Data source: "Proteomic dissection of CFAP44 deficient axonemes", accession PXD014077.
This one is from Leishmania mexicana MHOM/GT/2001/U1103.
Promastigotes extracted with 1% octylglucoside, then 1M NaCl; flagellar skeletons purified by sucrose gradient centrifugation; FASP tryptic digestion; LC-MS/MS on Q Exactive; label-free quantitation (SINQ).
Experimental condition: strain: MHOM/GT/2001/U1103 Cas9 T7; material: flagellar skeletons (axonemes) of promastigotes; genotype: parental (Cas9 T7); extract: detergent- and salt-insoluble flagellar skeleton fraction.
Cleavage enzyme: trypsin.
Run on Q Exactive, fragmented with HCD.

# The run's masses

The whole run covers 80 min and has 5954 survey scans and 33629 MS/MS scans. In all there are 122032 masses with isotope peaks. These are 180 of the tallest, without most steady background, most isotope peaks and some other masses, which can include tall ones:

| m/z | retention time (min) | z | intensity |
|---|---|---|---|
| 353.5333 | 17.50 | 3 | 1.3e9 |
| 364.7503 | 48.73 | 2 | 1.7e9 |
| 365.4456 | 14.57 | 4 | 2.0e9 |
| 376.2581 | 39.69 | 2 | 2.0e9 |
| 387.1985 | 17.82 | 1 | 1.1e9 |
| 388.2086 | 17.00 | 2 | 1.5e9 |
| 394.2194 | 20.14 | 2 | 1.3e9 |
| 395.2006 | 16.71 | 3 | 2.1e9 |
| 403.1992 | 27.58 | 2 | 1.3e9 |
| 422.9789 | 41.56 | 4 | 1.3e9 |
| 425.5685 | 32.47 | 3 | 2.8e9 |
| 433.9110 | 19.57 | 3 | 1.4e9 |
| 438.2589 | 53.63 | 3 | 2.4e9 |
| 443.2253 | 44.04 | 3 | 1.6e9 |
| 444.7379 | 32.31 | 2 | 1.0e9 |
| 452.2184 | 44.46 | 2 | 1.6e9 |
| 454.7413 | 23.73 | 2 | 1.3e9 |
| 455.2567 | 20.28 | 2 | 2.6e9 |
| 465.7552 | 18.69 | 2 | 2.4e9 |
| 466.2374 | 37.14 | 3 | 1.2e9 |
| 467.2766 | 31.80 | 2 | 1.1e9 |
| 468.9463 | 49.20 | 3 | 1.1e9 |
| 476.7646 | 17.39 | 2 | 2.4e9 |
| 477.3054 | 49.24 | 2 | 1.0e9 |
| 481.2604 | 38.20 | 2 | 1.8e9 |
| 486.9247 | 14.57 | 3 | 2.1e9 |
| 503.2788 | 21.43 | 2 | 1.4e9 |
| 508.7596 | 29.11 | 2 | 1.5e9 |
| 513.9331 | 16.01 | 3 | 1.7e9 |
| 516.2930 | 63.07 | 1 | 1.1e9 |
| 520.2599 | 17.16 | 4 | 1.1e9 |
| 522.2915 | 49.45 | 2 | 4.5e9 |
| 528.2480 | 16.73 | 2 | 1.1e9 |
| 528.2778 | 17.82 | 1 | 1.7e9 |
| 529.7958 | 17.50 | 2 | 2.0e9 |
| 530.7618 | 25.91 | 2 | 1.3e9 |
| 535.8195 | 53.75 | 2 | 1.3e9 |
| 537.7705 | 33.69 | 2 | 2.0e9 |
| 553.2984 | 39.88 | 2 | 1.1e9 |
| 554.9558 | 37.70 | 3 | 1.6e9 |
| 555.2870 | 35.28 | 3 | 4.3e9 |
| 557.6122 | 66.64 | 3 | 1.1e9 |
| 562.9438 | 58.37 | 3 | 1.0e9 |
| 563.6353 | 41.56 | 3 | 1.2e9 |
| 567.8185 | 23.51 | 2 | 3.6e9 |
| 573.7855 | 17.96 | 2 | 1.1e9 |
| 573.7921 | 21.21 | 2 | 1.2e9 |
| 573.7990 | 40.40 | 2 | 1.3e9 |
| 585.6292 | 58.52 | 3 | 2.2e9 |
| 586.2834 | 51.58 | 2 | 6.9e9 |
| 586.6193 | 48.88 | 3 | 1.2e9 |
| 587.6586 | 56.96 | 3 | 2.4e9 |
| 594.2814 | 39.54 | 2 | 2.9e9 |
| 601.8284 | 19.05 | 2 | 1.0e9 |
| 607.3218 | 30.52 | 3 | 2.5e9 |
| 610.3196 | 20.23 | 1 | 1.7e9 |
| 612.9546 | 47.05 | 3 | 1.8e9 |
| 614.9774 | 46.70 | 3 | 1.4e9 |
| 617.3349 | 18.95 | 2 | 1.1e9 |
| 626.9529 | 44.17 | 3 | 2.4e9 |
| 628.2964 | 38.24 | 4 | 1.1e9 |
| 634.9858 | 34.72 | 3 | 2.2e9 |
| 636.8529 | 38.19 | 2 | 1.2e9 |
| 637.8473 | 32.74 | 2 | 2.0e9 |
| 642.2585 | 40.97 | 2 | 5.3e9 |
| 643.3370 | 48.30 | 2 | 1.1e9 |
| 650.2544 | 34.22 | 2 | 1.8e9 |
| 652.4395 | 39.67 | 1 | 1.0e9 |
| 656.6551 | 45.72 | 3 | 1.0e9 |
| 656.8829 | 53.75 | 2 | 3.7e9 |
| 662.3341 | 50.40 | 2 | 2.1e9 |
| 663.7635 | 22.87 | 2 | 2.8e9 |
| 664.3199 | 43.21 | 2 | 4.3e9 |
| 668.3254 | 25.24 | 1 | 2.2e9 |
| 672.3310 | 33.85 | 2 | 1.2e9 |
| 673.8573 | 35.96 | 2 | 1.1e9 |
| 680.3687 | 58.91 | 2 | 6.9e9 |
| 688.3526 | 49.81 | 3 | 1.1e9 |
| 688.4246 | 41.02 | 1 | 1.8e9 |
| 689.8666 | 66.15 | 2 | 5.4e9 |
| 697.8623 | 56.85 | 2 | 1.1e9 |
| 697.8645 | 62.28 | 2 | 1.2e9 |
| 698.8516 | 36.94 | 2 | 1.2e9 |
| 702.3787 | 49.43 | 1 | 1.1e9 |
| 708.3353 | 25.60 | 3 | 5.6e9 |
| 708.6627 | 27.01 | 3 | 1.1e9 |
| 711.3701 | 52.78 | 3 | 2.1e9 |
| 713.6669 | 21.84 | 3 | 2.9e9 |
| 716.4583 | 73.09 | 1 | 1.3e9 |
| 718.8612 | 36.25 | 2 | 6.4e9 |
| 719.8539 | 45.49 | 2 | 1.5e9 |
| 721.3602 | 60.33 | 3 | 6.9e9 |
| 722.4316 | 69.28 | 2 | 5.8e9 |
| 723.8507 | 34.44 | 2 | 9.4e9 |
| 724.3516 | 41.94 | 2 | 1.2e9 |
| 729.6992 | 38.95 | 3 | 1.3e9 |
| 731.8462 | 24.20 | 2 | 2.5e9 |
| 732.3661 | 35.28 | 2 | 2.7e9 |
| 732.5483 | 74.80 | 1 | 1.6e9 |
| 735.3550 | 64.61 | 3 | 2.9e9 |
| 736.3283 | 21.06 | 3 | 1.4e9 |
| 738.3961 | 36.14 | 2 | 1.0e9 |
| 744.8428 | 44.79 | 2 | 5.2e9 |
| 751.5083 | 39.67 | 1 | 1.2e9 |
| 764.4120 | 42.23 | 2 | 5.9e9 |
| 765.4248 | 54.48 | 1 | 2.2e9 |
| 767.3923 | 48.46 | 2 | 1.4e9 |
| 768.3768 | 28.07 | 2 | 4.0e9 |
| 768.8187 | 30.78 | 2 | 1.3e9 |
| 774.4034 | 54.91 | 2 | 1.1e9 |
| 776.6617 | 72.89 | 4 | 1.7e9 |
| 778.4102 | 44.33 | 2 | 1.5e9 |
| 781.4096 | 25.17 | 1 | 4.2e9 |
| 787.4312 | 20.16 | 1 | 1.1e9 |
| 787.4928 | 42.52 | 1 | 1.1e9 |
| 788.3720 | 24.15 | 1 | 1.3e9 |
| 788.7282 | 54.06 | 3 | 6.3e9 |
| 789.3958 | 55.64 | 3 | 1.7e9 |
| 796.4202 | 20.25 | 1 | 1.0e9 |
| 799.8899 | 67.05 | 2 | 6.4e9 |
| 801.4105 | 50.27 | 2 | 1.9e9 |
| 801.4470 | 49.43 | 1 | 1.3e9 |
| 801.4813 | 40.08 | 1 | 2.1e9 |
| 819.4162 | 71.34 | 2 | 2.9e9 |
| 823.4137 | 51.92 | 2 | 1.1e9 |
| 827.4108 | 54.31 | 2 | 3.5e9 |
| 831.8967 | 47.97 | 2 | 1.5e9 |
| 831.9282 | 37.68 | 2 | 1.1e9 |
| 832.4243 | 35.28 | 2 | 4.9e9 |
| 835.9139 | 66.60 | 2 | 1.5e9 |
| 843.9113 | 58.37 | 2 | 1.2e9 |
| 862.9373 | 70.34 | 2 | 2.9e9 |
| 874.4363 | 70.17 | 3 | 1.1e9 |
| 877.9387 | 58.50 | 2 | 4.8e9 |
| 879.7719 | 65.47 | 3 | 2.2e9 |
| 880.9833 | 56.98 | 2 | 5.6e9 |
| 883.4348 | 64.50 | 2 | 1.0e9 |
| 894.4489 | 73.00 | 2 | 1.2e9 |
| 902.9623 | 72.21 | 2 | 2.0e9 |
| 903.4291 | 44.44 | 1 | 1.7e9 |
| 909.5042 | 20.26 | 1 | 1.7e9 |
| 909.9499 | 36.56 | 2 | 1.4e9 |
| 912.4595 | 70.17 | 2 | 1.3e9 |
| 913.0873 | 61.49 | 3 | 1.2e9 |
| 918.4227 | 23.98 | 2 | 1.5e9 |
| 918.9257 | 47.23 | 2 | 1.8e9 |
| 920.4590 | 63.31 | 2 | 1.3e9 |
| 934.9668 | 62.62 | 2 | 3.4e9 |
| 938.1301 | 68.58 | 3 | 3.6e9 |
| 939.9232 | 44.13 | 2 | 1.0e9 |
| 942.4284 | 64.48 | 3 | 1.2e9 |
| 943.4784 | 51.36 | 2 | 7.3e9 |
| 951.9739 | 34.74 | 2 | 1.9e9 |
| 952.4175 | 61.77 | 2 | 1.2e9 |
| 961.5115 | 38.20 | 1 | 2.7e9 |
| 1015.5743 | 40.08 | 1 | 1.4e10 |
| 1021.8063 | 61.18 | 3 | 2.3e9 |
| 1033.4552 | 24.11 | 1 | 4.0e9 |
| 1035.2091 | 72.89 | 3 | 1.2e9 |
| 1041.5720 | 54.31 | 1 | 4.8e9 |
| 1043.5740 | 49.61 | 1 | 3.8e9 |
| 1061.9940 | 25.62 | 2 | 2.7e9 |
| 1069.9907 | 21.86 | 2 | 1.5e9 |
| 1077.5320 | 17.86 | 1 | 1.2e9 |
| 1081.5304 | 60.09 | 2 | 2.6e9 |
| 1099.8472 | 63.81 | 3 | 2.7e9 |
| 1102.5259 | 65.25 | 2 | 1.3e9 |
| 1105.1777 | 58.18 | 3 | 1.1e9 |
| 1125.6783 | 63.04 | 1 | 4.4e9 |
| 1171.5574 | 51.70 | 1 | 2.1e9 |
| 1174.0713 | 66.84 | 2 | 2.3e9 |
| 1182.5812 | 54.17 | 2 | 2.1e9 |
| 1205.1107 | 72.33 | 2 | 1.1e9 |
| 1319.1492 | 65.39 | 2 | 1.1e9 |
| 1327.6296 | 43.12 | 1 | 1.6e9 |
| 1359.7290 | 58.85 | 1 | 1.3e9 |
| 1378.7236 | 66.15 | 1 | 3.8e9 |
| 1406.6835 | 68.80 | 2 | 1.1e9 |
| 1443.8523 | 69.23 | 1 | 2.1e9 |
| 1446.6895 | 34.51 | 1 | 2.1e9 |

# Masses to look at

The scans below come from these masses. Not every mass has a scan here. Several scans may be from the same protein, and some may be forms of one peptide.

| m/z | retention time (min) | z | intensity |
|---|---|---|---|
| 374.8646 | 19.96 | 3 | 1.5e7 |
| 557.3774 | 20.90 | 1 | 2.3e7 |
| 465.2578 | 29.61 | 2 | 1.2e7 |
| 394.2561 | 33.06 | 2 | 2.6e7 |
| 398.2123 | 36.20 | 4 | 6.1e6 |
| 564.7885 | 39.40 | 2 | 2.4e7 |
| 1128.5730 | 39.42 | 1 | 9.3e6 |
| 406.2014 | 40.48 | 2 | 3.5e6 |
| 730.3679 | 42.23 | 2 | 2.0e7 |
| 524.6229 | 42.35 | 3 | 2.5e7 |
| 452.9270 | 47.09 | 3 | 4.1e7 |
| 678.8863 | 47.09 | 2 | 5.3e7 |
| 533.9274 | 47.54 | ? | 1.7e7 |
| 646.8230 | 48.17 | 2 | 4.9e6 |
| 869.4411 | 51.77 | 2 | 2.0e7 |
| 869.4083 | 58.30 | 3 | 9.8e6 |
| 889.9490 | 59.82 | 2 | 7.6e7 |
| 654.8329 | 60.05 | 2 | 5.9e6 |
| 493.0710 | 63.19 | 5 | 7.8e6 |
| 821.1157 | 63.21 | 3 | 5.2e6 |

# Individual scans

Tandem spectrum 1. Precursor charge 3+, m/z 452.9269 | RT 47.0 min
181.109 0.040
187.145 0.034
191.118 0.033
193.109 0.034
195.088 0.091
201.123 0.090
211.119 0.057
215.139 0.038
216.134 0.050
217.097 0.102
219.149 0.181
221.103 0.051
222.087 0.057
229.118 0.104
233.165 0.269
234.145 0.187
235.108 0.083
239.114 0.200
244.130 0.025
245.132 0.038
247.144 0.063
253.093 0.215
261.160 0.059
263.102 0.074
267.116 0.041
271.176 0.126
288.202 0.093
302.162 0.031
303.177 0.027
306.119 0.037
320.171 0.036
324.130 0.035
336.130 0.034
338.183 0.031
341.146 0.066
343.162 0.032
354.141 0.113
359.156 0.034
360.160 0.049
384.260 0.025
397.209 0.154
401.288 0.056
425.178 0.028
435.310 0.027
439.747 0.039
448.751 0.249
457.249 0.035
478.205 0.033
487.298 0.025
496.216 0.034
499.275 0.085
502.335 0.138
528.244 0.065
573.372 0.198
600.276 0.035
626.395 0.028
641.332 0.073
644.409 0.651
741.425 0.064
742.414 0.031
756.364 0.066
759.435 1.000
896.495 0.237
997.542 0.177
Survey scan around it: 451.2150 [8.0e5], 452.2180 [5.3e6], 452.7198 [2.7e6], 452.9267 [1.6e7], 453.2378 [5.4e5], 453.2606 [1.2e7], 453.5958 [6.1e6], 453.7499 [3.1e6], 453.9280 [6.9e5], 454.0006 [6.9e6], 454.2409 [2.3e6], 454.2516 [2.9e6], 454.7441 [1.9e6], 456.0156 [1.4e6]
Putative peptide: LFVTHDAATILR
Estimated confidence: 0.99
Interpreted peaks:
internal TI-CO 187.145
internal VT 201.123
internal TH-CO 211.119
internal TI 215.139
internal FV-CO 219.149
internal TH-H2O 221.103
a_2+ 233.165
internal TH 239.114
internal AAT 244.130
internal FV 247.144
internal HD 253.093
b_2+ 261.160
y_2-NH3+ 271.176
y_2+ 288.202
internal VTH-H2O 320.171
internal HDA 324.130
internal THD-H2O 336.130
internal VTH 338.183
internal THD 354.141
internal DAAT 359.156
y_3-NH3+ 384.260
y_3+ 401.288
internal THDA 425.178
y_8-H2O++ 439.747
y_8++ 448.751
y_9++ 499.275
y_4+ 502.335
y_5+ 573.372
y_6-H2O+ 626.395
y_6+ 644.409
y_7-H2O+ 741.425
y_7-NH3+ 742.414
y_7+ 759.435
y_8+ 896.495
y_9+ 997.542

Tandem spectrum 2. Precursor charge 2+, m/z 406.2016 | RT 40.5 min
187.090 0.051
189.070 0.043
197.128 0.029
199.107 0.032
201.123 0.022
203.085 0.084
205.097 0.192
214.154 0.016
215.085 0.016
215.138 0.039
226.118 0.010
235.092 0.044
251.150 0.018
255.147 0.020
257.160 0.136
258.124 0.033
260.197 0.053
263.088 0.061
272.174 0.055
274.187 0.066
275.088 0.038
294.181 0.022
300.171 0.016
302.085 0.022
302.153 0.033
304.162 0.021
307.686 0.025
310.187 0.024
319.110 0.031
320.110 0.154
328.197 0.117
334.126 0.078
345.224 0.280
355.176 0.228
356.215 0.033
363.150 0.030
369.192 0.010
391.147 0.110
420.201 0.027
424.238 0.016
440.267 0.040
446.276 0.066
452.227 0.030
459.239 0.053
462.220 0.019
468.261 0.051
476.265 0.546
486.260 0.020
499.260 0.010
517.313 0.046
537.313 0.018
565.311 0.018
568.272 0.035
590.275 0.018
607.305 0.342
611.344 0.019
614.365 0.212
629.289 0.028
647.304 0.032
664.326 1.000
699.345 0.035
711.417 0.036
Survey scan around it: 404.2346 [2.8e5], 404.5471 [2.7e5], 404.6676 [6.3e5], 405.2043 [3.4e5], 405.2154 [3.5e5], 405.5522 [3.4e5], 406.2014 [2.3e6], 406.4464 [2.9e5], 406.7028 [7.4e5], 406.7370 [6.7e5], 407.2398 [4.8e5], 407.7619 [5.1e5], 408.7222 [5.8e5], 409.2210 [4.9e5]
Putative peptide: FGMMAVR
Estimated confidence: 0.99
Interpreted peaks:
internal GM 189.070
internal MA 203.085
b_2+ 205.097
internal MM-CO 235.092
y_2-NH3+ 257.160
internal MM 263.088
y_2+ 274.187
internal MAV 302.153
internal GMM 320.110
y_3-NH3+ 328.197
internal MMA 334.126
y_3+ 345.224
internal GMMA 391.147
y_4-NH3+ 459.239
y_4+ 476.265
y_5-NH3+ 590.275
y_5+ 607.305
y_6-NH3+ 647.304
y_6+ 664.326
Likely co-fragmented peptide: TPPAWLK (2+), giving b_2+ 199.107, y_2+ 260.197, y_3+ 446.276, y_4+ 517.313, y_5+ 614.365, y_6+ 711.417

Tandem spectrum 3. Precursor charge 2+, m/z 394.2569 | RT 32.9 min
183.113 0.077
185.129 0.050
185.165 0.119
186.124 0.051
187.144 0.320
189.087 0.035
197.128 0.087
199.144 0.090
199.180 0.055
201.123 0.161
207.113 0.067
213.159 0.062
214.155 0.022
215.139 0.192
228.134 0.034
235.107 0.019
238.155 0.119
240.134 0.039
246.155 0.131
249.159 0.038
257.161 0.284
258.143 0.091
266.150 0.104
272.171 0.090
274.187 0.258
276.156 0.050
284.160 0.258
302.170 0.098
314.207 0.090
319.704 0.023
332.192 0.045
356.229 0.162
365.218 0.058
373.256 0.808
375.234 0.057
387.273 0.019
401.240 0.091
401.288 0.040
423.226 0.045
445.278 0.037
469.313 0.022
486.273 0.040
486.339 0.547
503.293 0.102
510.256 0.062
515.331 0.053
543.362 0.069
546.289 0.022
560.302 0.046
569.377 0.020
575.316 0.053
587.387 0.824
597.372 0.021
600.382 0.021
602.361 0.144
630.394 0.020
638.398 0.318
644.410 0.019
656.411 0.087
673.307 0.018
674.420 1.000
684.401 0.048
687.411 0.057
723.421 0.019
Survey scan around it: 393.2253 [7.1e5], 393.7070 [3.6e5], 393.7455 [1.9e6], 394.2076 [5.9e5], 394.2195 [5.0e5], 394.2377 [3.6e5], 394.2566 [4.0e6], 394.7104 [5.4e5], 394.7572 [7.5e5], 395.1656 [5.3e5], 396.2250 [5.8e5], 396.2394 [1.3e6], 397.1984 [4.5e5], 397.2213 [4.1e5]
Putative peptide: LSTIVVR
Estimated confidence: 0.99
Interpreted peaks:
b_2-H2O+ 183.113
internal IV-CO 185.165
internal TI-CO 187.144
internal ST 189.087
internal TI-H2O 197.128
internal VV 199.144
b_2+ 201.123
internal IV 213.159
internal TI 215.139
y_2-NH3+ 257.161
y_2+ 274.187
b_3-H2O+ 284.160
b_3+ 302.170
internal TIV 314.207
y_3-NH3+ 356.229
y_3+ 373.256
internal STIV 401.240
y_4-NH3+ 469.313
y_4+ 486.339
y_5-H2O+ 569.377
y_5+ 587.387
y_6-H2O+ 656.411
y_6+ 674.420

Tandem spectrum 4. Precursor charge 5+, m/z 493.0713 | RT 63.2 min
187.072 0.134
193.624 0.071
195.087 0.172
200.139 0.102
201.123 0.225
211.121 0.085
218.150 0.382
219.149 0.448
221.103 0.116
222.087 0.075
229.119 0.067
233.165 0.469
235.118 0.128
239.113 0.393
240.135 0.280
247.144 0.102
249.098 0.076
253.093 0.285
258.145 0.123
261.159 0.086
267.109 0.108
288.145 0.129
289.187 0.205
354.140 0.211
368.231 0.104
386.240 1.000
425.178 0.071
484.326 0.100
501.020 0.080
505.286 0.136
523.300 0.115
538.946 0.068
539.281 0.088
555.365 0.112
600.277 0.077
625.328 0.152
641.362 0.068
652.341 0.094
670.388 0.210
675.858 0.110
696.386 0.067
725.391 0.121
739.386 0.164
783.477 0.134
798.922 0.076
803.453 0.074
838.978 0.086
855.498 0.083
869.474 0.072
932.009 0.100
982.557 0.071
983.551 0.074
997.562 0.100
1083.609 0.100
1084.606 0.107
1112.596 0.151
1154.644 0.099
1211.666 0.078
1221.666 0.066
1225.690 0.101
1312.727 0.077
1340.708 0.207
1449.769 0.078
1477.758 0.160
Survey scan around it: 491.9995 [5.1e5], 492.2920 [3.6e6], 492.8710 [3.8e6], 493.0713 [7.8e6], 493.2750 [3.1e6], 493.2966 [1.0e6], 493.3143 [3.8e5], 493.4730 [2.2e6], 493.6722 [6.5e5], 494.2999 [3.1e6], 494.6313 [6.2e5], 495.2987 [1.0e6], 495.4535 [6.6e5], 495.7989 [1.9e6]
Putative peptide: LFVTHDAATILRELEVEHPAAK at M+1
Estimated confidence: 0.90
Interpreted peaks:
y_4++ 193.624
y_2-H2O+ 200.139
y_2-NH3+ 201.123
y_2+ 218.150
a_2+ 233.165
internal PAA 240.135
b_2+ 261.159
y_3+ 289.187
internal THD 354.140
y_4-H2O+ 368.231
y_4+ 386.240
internal THDA 425.178
internal TILR 484.326
y_5+ 523.300
y_6+ 652.341
y_12++ 696.386
b_13-H2O++ 725.391
y_14++ 803.453
y_15++ 838.978
y_17++ 932.009

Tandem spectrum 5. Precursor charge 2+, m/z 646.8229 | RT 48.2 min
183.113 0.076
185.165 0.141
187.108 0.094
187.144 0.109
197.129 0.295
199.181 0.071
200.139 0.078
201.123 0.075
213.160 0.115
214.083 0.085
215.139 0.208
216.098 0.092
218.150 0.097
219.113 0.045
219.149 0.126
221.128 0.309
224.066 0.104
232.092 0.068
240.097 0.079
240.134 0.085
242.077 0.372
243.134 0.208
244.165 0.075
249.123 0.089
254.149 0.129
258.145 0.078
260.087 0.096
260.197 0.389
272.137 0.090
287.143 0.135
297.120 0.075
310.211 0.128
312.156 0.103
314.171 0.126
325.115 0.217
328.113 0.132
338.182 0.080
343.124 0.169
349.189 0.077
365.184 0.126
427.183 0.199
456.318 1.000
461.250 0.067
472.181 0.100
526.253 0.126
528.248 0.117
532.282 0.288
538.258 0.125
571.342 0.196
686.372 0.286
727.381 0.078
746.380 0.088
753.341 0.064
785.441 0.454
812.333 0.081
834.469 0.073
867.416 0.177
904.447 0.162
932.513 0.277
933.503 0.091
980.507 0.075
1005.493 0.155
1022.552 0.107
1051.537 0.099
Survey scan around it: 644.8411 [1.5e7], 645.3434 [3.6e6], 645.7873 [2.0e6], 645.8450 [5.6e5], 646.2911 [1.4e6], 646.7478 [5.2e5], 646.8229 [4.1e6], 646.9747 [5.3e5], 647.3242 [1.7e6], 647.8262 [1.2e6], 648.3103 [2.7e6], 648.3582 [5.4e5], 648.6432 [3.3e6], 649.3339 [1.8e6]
Putative peptide: DGSTFVDDPVLK
Estimated confidence: 0.99
Interpreted peaks:
a_3+ 232.092
b_3-H2O+ 242.077
b_3+ 260.087
y_2+ 260.197
internal PVL 310.211
internal DPV 312.156
internal DDP 328.113
b_4-H2O+ 343.124
internal VDDP 427.183
y_4+ 456.318
y_5+ 571.342
y_6+ 686.372
y_7+ 785.441
y_8+ 932.513

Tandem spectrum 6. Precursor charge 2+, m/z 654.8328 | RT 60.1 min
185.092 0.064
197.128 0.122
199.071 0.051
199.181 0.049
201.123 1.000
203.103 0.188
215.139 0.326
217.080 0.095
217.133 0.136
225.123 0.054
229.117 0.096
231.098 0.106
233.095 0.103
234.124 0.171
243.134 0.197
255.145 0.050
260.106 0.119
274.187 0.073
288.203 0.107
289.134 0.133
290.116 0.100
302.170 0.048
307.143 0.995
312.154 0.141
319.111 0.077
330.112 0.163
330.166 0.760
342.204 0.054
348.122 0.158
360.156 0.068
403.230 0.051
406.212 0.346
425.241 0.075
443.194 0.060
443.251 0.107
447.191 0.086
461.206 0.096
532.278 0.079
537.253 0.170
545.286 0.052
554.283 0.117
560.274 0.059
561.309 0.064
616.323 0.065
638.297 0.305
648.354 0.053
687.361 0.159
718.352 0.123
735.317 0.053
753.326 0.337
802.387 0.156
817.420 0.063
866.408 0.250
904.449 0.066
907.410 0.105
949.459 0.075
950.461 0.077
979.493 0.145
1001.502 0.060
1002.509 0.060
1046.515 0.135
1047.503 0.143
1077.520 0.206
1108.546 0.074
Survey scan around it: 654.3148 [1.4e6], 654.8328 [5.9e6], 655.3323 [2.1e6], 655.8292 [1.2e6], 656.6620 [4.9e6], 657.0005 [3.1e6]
Putative peptide: SLELLDTMVC[Carbamidomethyl]K
Estimated confidence: 0.99
Interpreted peaks:
internal DT-H2O 199.071
b_2+ 201.123
internal LE-CO 215.139
internal DT 217.080
internal LE-H2O 225.123
internal LD 229.117
internal TM 233.095
internal LE 243.134
internal VC[Carbamidomethyl] 260.106
y_2-H2O+ 289.134
y_2-NH3+ 290.116
a_3+ 302.170
y_2+ 307.143
b_3-H2O+ 312.154
internal DTM-H2O 330.112
b_3+ 330.166
internal LLD 342.204
internal DTM 348.122
y_3+ 406.212
b_4-H2O+ 425.241
b_4+ 443.251
internal DTMV 447.191
internal LDTM 461.206
y_4+ 537.253
y_5+ 638.297
y_6-H2O+ 735.317
y_6+ 753.326
y_7+ 866.408
y_8+ 979.493
b_9+ 1002.509
y_9+ 1108.546
Likely co-fragmented peptide: KGPAFFPGGTPSVWEEVR (3+), giving y_2+ 274.187, y_3+ 403.230, b_6+ 648.354, y_5+ 718.352, y_6+ 817.420, y_7+ 904.449, y_8+ 1001.502

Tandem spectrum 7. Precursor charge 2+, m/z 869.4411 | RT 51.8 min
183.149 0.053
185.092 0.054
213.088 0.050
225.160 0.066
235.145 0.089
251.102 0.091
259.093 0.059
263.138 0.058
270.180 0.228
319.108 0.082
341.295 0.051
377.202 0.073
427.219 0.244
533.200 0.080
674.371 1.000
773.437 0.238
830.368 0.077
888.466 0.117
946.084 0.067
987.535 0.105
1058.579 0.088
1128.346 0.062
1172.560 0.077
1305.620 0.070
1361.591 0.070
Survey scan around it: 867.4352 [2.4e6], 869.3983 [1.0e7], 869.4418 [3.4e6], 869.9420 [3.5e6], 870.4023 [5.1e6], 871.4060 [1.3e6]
Putative peptide: VAVYSC[Carbamidomethyl]AVDVPSLETK
Estimated confidence: 0.99
Interpreted peaks:
internal PS 185.092
internal VY-CO 235.145
internal YS 251.102
internal VY 263.138
b_3+ 270.180
internal SC[Carbamidomethyl]A 319.108
y_3+ 377.202
internal PSLE 427.219
y_6+ 674.371
y_7+ 773.437
y_8+ 888.466
y_9+ 987.535
y_10+ 1058.579
y_12+ 1305.620

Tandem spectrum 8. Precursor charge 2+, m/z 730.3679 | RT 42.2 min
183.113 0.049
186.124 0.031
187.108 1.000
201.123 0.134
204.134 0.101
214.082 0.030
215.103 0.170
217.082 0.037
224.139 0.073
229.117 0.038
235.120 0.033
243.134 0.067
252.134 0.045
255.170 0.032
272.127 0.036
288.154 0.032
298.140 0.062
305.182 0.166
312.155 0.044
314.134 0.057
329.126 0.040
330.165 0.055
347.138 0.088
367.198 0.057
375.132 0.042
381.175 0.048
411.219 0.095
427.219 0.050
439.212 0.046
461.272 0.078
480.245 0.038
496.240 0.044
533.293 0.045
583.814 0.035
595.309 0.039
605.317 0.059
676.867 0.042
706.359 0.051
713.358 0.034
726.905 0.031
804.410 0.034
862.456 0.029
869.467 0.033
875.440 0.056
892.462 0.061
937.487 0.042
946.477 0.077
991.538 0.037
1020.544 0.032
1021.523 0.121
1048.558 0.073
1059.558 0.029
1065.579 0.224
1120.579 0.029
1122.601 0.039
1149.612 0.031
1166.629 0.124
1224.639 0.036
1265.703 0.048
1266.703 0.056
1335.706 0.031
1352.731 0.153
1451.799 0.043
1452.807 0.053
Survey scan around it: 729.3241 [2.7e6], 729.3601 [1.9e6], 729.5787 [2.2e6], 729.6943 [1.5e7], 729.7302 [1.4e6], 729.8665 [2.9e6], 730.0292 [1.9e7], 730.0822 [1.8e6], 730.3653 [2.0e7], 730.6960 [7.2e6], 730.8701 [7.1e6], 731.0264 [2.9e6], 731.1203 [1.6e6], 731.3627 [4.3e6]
Putative peptide: MGLHPSEIVEGYK
Estimated confidence: 0.90
Interpreted peaks:
b_6++ 312.155
y_3+ 367.198
a_4+ 411.219
b_4+ 439.212
y_4+ 496.240
y_5+ 595.309
b_9-H2O+ 946.477
y_9+ 1021.523

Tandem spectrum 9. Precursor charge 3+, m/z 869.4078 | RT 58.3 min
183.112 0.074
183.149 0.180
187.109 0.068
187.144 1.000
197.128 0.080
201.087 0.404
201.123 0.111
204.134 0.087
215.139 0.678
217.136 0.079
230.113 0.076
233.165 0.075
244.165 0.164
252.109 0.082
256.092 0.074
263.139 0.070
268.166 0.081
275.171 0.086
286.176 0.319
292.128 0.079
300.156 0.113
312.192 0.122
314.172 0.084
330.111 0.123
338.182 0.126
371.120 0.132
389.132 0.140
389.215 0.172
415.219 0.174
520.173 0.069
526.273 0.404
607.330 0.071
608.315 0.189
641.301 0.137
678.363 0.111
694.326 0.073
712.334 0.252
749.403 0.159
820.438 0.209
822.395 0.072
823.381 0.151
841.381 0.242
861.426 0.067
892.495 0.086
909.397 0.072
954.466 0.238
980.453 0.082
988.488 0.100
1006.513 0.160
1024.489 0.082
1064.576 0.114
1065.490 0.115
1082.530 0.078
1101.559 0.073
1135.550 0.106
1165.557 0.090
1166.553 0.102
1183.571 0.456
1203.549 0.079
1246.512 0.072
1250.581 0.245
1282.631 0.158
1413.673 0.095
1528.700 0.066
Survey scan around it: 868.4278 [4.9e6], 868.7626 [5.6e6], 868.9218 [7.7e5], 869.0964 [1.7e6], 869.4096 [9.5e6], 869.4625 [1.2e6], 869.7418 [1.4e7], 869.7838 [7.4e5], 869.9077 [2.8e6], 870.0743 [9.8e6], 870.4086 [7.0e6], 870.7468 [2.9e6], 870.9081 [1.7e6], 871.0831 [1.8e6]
Putative peptide: TLAEVSGFN[Deamidated]GTDMVTQLEADHNAGK
Estimated confidence: 0.85
Interpreted peaks:
internal VT-H2O 183.112
y_2-NH3+ 187.109
a_2+ 187.144
b_2-H2O+ 197.128
internal AE 201.087
internal VT 201.123
y_2+ 204.134
b_2+ 215.139
internal TQ 230.113
internal HN 252.109
b_3-H2O+ 268.166
y_3+ 275.171
b_3+ 286.176
internal SGF 292.128
internal AEV 300.156
internal LAE 314.172
internal N[Deamidated]GTD 389.132
y_4+ 389.215
b_4+ 415.219
y_5+ 526.273
y_6+ 641.301
y_7-H2O+ 694.326
y_7+ 712.334
y_8+ 841.381
y_9+ 954.466
y_10-NH3+ 1065.490
y_10+ 1082.530
y_11-H2O+ 1165.557
y_11-NH3+ 1166.553
y_11+ 1183.571
y_12+ 1282.631
y_13+ 1413.673
y_14+ 1528.700

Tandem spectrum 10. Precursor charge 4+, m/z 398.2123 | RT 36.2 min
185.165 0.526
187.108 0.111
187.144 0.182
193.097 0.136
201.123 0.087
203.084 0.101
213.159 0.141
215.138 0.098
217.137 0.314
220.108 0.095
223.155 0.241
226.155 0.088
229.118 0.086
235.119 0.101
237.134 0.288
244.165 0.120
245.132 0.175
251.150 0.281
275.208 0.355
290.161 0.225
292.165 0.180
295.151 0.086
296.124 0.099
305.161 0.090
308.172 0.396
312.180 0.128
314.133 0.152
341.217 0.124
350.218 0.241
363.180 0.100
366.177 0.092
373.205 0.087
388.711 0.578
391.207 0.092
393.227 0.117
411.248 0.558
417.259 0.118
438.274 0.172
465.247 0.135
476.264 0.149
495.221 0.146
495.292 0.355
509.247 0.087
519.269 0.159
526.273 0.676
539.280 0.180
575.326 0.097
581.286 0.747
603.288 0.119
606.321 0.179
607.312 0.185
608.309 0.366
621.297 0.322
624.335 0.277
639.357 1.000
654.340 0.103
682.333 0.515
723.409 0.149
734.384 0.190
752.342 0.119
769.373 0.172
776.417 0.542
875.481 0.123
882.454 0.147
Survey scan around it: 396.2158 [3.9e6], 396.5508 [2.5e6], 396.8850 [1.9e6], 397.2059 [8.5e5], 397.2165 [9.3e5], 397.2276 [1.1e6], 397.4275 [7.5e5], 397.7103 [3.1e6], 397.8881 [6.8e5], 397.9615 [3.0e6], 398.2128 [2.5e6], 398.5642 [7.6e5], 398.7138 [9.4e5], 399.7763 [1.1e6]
Putative peptide: MGLHPSEIVEGYKK at M+2
Estimated confidence: 0.90
Interpreted peaks:
b_4++ 220.108
y_2+ 275.208
y_3+ 438.274
y_4+ 495.292
y_5-H2O+ 606.321
y_5-NH3+ 607.312
y_5+ 624.335
y_6+ 723.409
b_7+ 752.342

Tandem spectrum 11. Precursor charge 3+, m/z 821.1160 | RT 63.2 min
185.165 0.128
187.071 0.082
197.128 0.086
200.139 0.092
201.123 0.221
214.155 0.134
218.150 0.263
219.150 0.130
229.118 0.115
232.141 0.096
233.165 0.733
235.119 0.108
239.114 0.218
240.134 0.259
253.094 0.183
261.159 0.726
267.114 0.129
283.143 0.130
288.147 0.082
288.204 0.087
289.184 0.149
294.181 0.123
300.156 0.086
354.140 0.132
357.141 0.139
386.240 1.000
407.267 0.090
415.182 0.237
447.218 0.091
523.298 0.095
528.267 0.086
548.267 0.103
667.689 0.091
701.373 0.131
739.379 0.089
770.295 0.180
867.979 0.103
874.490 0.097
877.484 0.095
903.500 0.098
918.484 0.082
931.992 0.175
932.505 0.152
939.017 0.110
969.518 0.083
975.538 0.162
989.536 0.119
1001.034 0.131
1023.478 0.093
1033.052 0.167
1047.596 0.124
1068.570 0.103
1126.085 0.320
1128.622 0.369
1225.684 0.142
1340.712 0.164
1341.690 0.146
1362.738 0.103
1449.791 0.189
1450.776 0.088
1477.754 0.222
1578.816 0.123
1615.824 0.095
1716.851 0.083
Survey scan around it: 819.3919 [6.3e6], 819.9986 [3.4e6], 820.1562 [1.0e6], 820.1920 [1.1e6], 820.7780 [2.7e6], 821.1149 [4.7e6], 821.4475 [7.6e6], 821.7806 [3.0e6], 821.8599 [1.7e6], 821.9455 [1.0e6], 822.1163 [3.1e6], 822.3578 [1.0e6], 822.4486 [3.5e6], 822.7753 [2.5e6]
Putative peptide: LFVTHDAATILRELEVEHPAAK at M+1
Estimated confidence: 0.90
Interpreted peaks:
y_2-H2O+ 200.139
y_2-NH3+ 201.123
y_2+ 218.150
a_2+ 233.165
internal PAA 240.134
b_2+ 261.159
y_3+ 289.184
internal THD 354.140
y_4+ 386.240
y_5+ 523.298
y_16++ 874.490
b_17++ 969.518
b_13-H2O+ 1449.791
b_13-NH3+ 1450.776

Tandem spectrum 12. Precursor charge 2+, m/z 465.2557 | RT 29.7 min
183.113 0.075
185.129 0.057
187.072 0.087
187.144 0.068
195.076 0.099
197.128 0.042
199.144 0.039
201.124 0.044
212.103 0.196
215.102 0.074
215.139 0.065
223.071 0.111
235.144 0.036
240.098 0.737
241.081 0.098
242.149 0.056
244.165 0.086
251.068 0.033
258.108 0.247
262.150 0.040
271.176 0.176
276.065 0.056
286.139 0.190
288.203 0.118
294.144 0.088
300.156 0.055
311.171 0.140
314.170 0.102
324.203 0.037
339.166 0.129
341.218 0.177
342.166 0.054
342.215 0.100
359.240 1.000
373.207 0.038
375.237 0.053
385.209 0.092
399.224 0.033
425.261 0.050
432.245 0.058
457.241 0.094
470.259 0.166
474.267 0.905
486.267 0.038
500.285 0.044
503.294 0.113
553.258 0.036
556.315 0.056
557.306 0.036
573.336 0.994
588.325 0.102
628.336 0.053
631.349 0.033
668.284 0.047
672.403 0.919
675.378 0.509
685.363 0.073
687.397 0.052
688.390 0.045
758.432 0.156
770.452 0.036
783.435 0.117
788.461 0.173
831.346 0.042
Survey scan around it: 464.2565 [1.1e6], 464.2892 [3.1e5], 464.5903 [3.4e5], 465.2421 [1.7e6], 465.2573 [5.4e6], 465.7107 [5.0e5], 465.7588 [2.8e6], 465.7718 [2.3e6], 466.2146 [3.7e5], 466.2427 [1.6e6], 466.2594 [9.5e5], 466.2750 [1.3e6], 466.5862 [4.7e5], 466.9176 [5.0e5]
Putative peptide: EQVVDAIR
Estimated confidence: 0.99
Interpreted peaks:
internal AI 185.129
internal DA 187.072
internal VV 199.144
internal VD 215.102
b_2-H2O+ 240.098
b_2-NH3+ 241.081
b_2+ 258.108
y_2-NH3+ 271.176
internal VDA 286.139
y_2+ 288.203
internal DAI 300.156
internal VVD 314.170
b_3-H2O+ 339.166
y_3-NH3+ 342.215
y_3+ 359.240
internal VVDA 385.209
internal VDAI 399.224
y_4-NH3+ 457.241
y_4+ 474.267
b_5-H2O+ 553.258
y_5+ 573.336
y_6+ 672.403
y_7-NH3+ 783.435
Likely co-fragmented peptide: AALTAQLSR (2+), giving y_2+ 262.150, y_3+ 375.237, y_4+ 503.294, y_6+ 675.378, y_7+ 788.461

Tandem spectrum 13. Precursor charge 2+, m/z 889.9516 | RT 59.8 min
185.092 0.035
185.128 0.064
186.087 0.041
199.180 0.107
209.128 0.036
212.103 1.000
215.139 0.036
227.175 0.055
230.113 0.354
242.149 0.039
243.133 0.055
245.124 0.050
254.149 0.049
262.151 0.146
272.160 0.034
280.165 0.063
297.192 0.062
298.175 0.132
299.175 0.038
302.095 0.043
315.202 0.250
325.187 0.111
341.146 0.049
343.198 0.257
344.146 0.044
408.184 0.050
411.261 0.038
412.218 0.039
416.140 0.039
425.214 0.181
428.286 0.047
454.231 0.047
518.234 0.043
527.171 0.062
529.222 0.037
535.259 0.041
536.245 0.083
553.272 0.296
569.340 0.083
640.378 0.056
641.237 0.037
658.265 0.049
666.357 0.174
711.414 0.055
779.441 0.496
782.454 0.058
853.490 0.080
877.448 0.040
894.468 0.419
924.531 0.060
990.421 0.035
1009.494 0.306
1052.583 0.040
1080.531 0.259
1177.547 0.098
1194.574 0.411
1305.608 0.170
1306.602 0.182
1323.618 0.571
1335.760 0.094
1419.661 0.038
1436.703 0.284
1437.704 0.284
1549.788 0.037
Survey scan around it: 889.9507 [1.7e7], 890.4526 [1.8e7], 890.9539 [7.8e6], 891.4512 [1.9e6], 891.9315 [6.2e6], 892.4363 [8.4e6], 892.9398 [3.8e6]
Putative peptide: GTALIENADDLIQYSR
Estimated confidence: 0.99
Interpreted peaks:
internal AL 185.128
internal NA 186.087
internal LI-CO 199.180
b_3-H2O+ 212.103
internal IE-CO 215.139
internal LI 227.175
b_3+ 230.113
internal IQ 242.149
internal IE 243.133
y_2-NH3+ 245.124
y_2+ 262.151
a_4+ 315.202
b_4-H2O+ 325.187
b_4+ 343.198
internal DDL 344.146
y_3-NH3+ 408.184
internal NADD 416.140
y_3+ 425.214
y_4-H2O+ 535.259
y_4-NH3+ 536.245
y_4+ 553.272
y_5+ 666.357
y_6+ 779.441
y_7-NH3+ 877.448
y_7+ 894.468
y_8+ 1009.494
y_9+ 1080.531
y_10-NH3+ 1177.547
y_10+ 1194.574
y_11-H2O+ 1305.608
y_11-NH3+ 1306.602
y_11+ 1323.618
y_12+ 1436.703
y_12+ M+1 1437.704
y_13+ 1549.788

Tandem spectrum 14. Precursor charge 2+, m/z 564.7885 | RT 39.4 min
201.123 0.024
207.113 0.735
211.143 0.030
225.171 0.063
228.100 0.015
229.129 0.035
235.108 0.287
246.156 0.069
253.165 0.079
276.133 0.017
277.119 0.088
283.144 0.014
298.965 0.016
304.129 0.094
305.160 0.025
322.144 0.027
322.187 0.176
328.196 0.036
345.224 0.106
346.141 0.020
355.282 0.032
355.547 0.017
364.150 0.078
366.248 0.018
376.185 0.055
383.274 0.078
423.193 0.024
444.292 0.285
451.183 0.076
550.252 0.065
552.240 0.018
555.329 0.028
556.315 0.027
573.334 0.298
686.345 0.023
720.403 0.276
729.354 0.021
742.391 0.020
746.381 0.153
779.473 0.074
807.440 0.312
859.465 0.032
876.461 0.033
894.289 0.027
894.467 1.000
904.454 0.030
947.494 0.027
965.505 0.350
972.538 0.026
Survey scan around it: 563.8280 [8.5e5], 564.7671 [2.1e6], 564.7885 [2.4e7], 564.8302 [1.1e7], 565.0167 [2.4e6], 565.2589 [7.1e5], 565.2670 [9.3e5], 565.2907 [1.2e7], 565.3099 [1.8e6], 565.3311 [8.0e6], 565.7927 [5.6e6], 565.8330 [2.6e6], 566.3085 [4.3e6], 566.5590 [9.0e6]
Putative peptide: YASSFEVVAR
Estimated confidence: 0.99
Interpreted peaks:
a_2+ 207.113
y_2-NH3+ 229.129
b_2+ 235.108
y_2+ 246.156
internal FE 277.119
b_3-H2O+ 304.129
y_3-NH3+ 328.196
y_3+ 345.224
internal SFE-H2O 346.141
internal SFE 364.150
internal FEV 376.185
y_4+ 444.292
internal SSFE 451.183
y_5-H2O+ 555.329
y_5+ 573.334
y_6+ 720.403
y_7+ 807.440
y_8-H2O+ 876.461
y_8+ 894.467
y_9-H2O+ 947.494
y_9+ 965.505

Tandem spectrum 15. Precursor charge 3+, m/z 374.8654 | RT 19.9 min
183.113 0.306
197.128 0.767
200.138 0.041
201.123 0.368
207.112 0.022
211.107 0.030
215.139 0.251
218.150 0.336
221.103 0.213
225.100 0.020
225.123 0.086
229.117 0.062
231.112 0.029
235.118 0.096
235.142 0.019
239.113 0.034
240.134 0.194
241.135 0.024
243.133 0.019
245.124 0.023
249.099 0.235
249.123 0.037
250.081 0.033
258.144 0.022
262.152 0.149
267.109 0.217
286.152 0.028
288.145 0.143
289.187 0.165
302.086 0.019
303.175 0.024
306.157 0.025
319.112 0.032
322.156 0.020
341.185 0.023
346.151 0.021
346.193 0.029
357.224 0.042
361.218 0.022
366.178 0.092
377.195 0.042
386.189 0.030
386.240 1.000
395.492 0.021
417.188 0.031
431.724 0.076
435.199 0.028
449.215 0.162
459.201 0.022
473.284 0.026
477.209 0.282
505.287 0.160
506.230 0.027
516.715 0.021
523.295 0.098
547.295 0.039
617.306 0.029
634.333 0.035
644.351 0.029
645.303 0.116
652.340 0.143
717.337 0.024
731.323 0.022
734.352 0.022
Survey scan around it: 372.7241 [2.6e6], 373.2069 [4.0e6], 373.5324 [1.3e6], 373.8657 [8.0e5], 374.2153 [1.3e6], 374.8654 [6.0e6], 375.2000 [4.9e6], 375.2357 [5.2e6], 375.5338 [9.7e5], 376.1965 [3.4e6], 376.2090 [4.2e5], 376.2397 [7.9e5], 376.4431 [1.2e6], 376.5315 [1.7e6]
Putative peptide: ELEVEHPAAK
Estimated confidence: 0.99
Interpreted peaks:
y_2-H2O+ 200.138
y_2-NH3+ 201.123
internal EV-H2O 211.107
a_2+ 215.139
y_2+ 218.150
b_2-H2O+ 225.123
internal EV 229.117
internal HP 235.118
internal EH-CO 239.113
internal PAA 240.134
b_2+ 243.133
internal EH-H2O 249.099
y_5++ 262.152
internal EH 267.109
y_3+ 289.187
internal HPA 306.157
internal VEH 366.178
internal HPAA 377.195
y_4+ 386.240
y_8-H2O++ 431.724
internal EHPA 435.199
y_5+ 523.295
y_6-H2O+ 634.333
y_6+ 652.340

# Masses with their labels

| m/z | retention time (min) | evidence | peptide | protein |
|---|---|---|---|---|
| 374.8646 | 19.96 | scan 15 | ELEVEHPAAK | CCT-theta (E9AUC7) |
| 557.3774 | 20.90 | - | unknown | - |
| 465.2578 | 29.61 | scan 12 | EQVVDAIR | CCT-theta (E9AUC7) |
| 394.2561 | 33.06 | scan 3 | LSTIVVR | CCT-theta (E9AUC7) |
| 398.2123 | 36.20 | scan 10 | MGLHPSEIVEGYKK at M+2 | CCT-theta (E9AUC7) |
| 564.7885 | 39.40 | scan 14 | YASSFEVVAR | CCT-theta (E9AUC7) |
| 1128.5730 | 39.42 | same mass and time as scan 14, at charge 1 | YASSFEVVAR | CCT-theta (E9AUC7) |
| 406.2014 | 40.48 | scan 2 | FGMMAVR | CCT-theta (E9AUC7) |
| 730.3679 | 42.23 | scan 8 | MGLHPSEIVEGYK | CCT-theta (E9AUC7) |
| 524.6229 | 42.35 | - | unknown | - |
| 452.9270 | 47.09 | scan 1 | LFVTHDAATILR | CCT-theta (E9AUC7) |
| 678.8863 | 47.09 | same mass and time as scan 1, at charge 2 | LFVTHDAATILR | CCT-theta (E9AUC7) |
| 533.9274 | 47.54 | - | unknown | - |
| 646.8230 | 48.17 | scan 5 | DGSTFVDDPVLK | CCT-theta (E9AUC7) |
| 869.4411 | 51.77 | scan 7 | VAVYSC[Carbamidomethyl]AVDVPSLETK | CCT-theta (E9AUC7) |
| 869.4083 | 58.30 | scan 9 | TLAEVSGFN[Deamidated]GTDMVTQLEADHNAGK | CCT-theta (E9AUC7) |
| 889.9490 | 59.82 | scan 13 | GTALIENADDLIQYSR | CCT-theta (E9AUC7) |
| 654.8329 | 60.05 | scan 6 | SLELLDTMVC[Carbamidomethyl]K | CCT-theta (E9AUC7) |
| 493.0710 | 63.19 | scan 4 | LFVTHDAATILRELEVEHPAAK at M+1 | CCT-theta (E9AUC7) |
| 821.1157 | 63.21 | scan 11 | LFVTHDAATILRELEVEHPAAK at M+1 | CCT-theta (E9AUC7) |

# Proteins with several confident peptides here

- Scans 1, 2, 3, 4, 5, 6, 7, 8, 9, 10, 11, 12, 13, 14 and 15: 14 peptides of CCT-theta (LMXM_36_6910, E9AUC7). These scans cover residues 14-25, 57-78, 115-128, 133-143, 152-159, 234-265, 303-309, 367-373 and 436-470 of its 537 residues.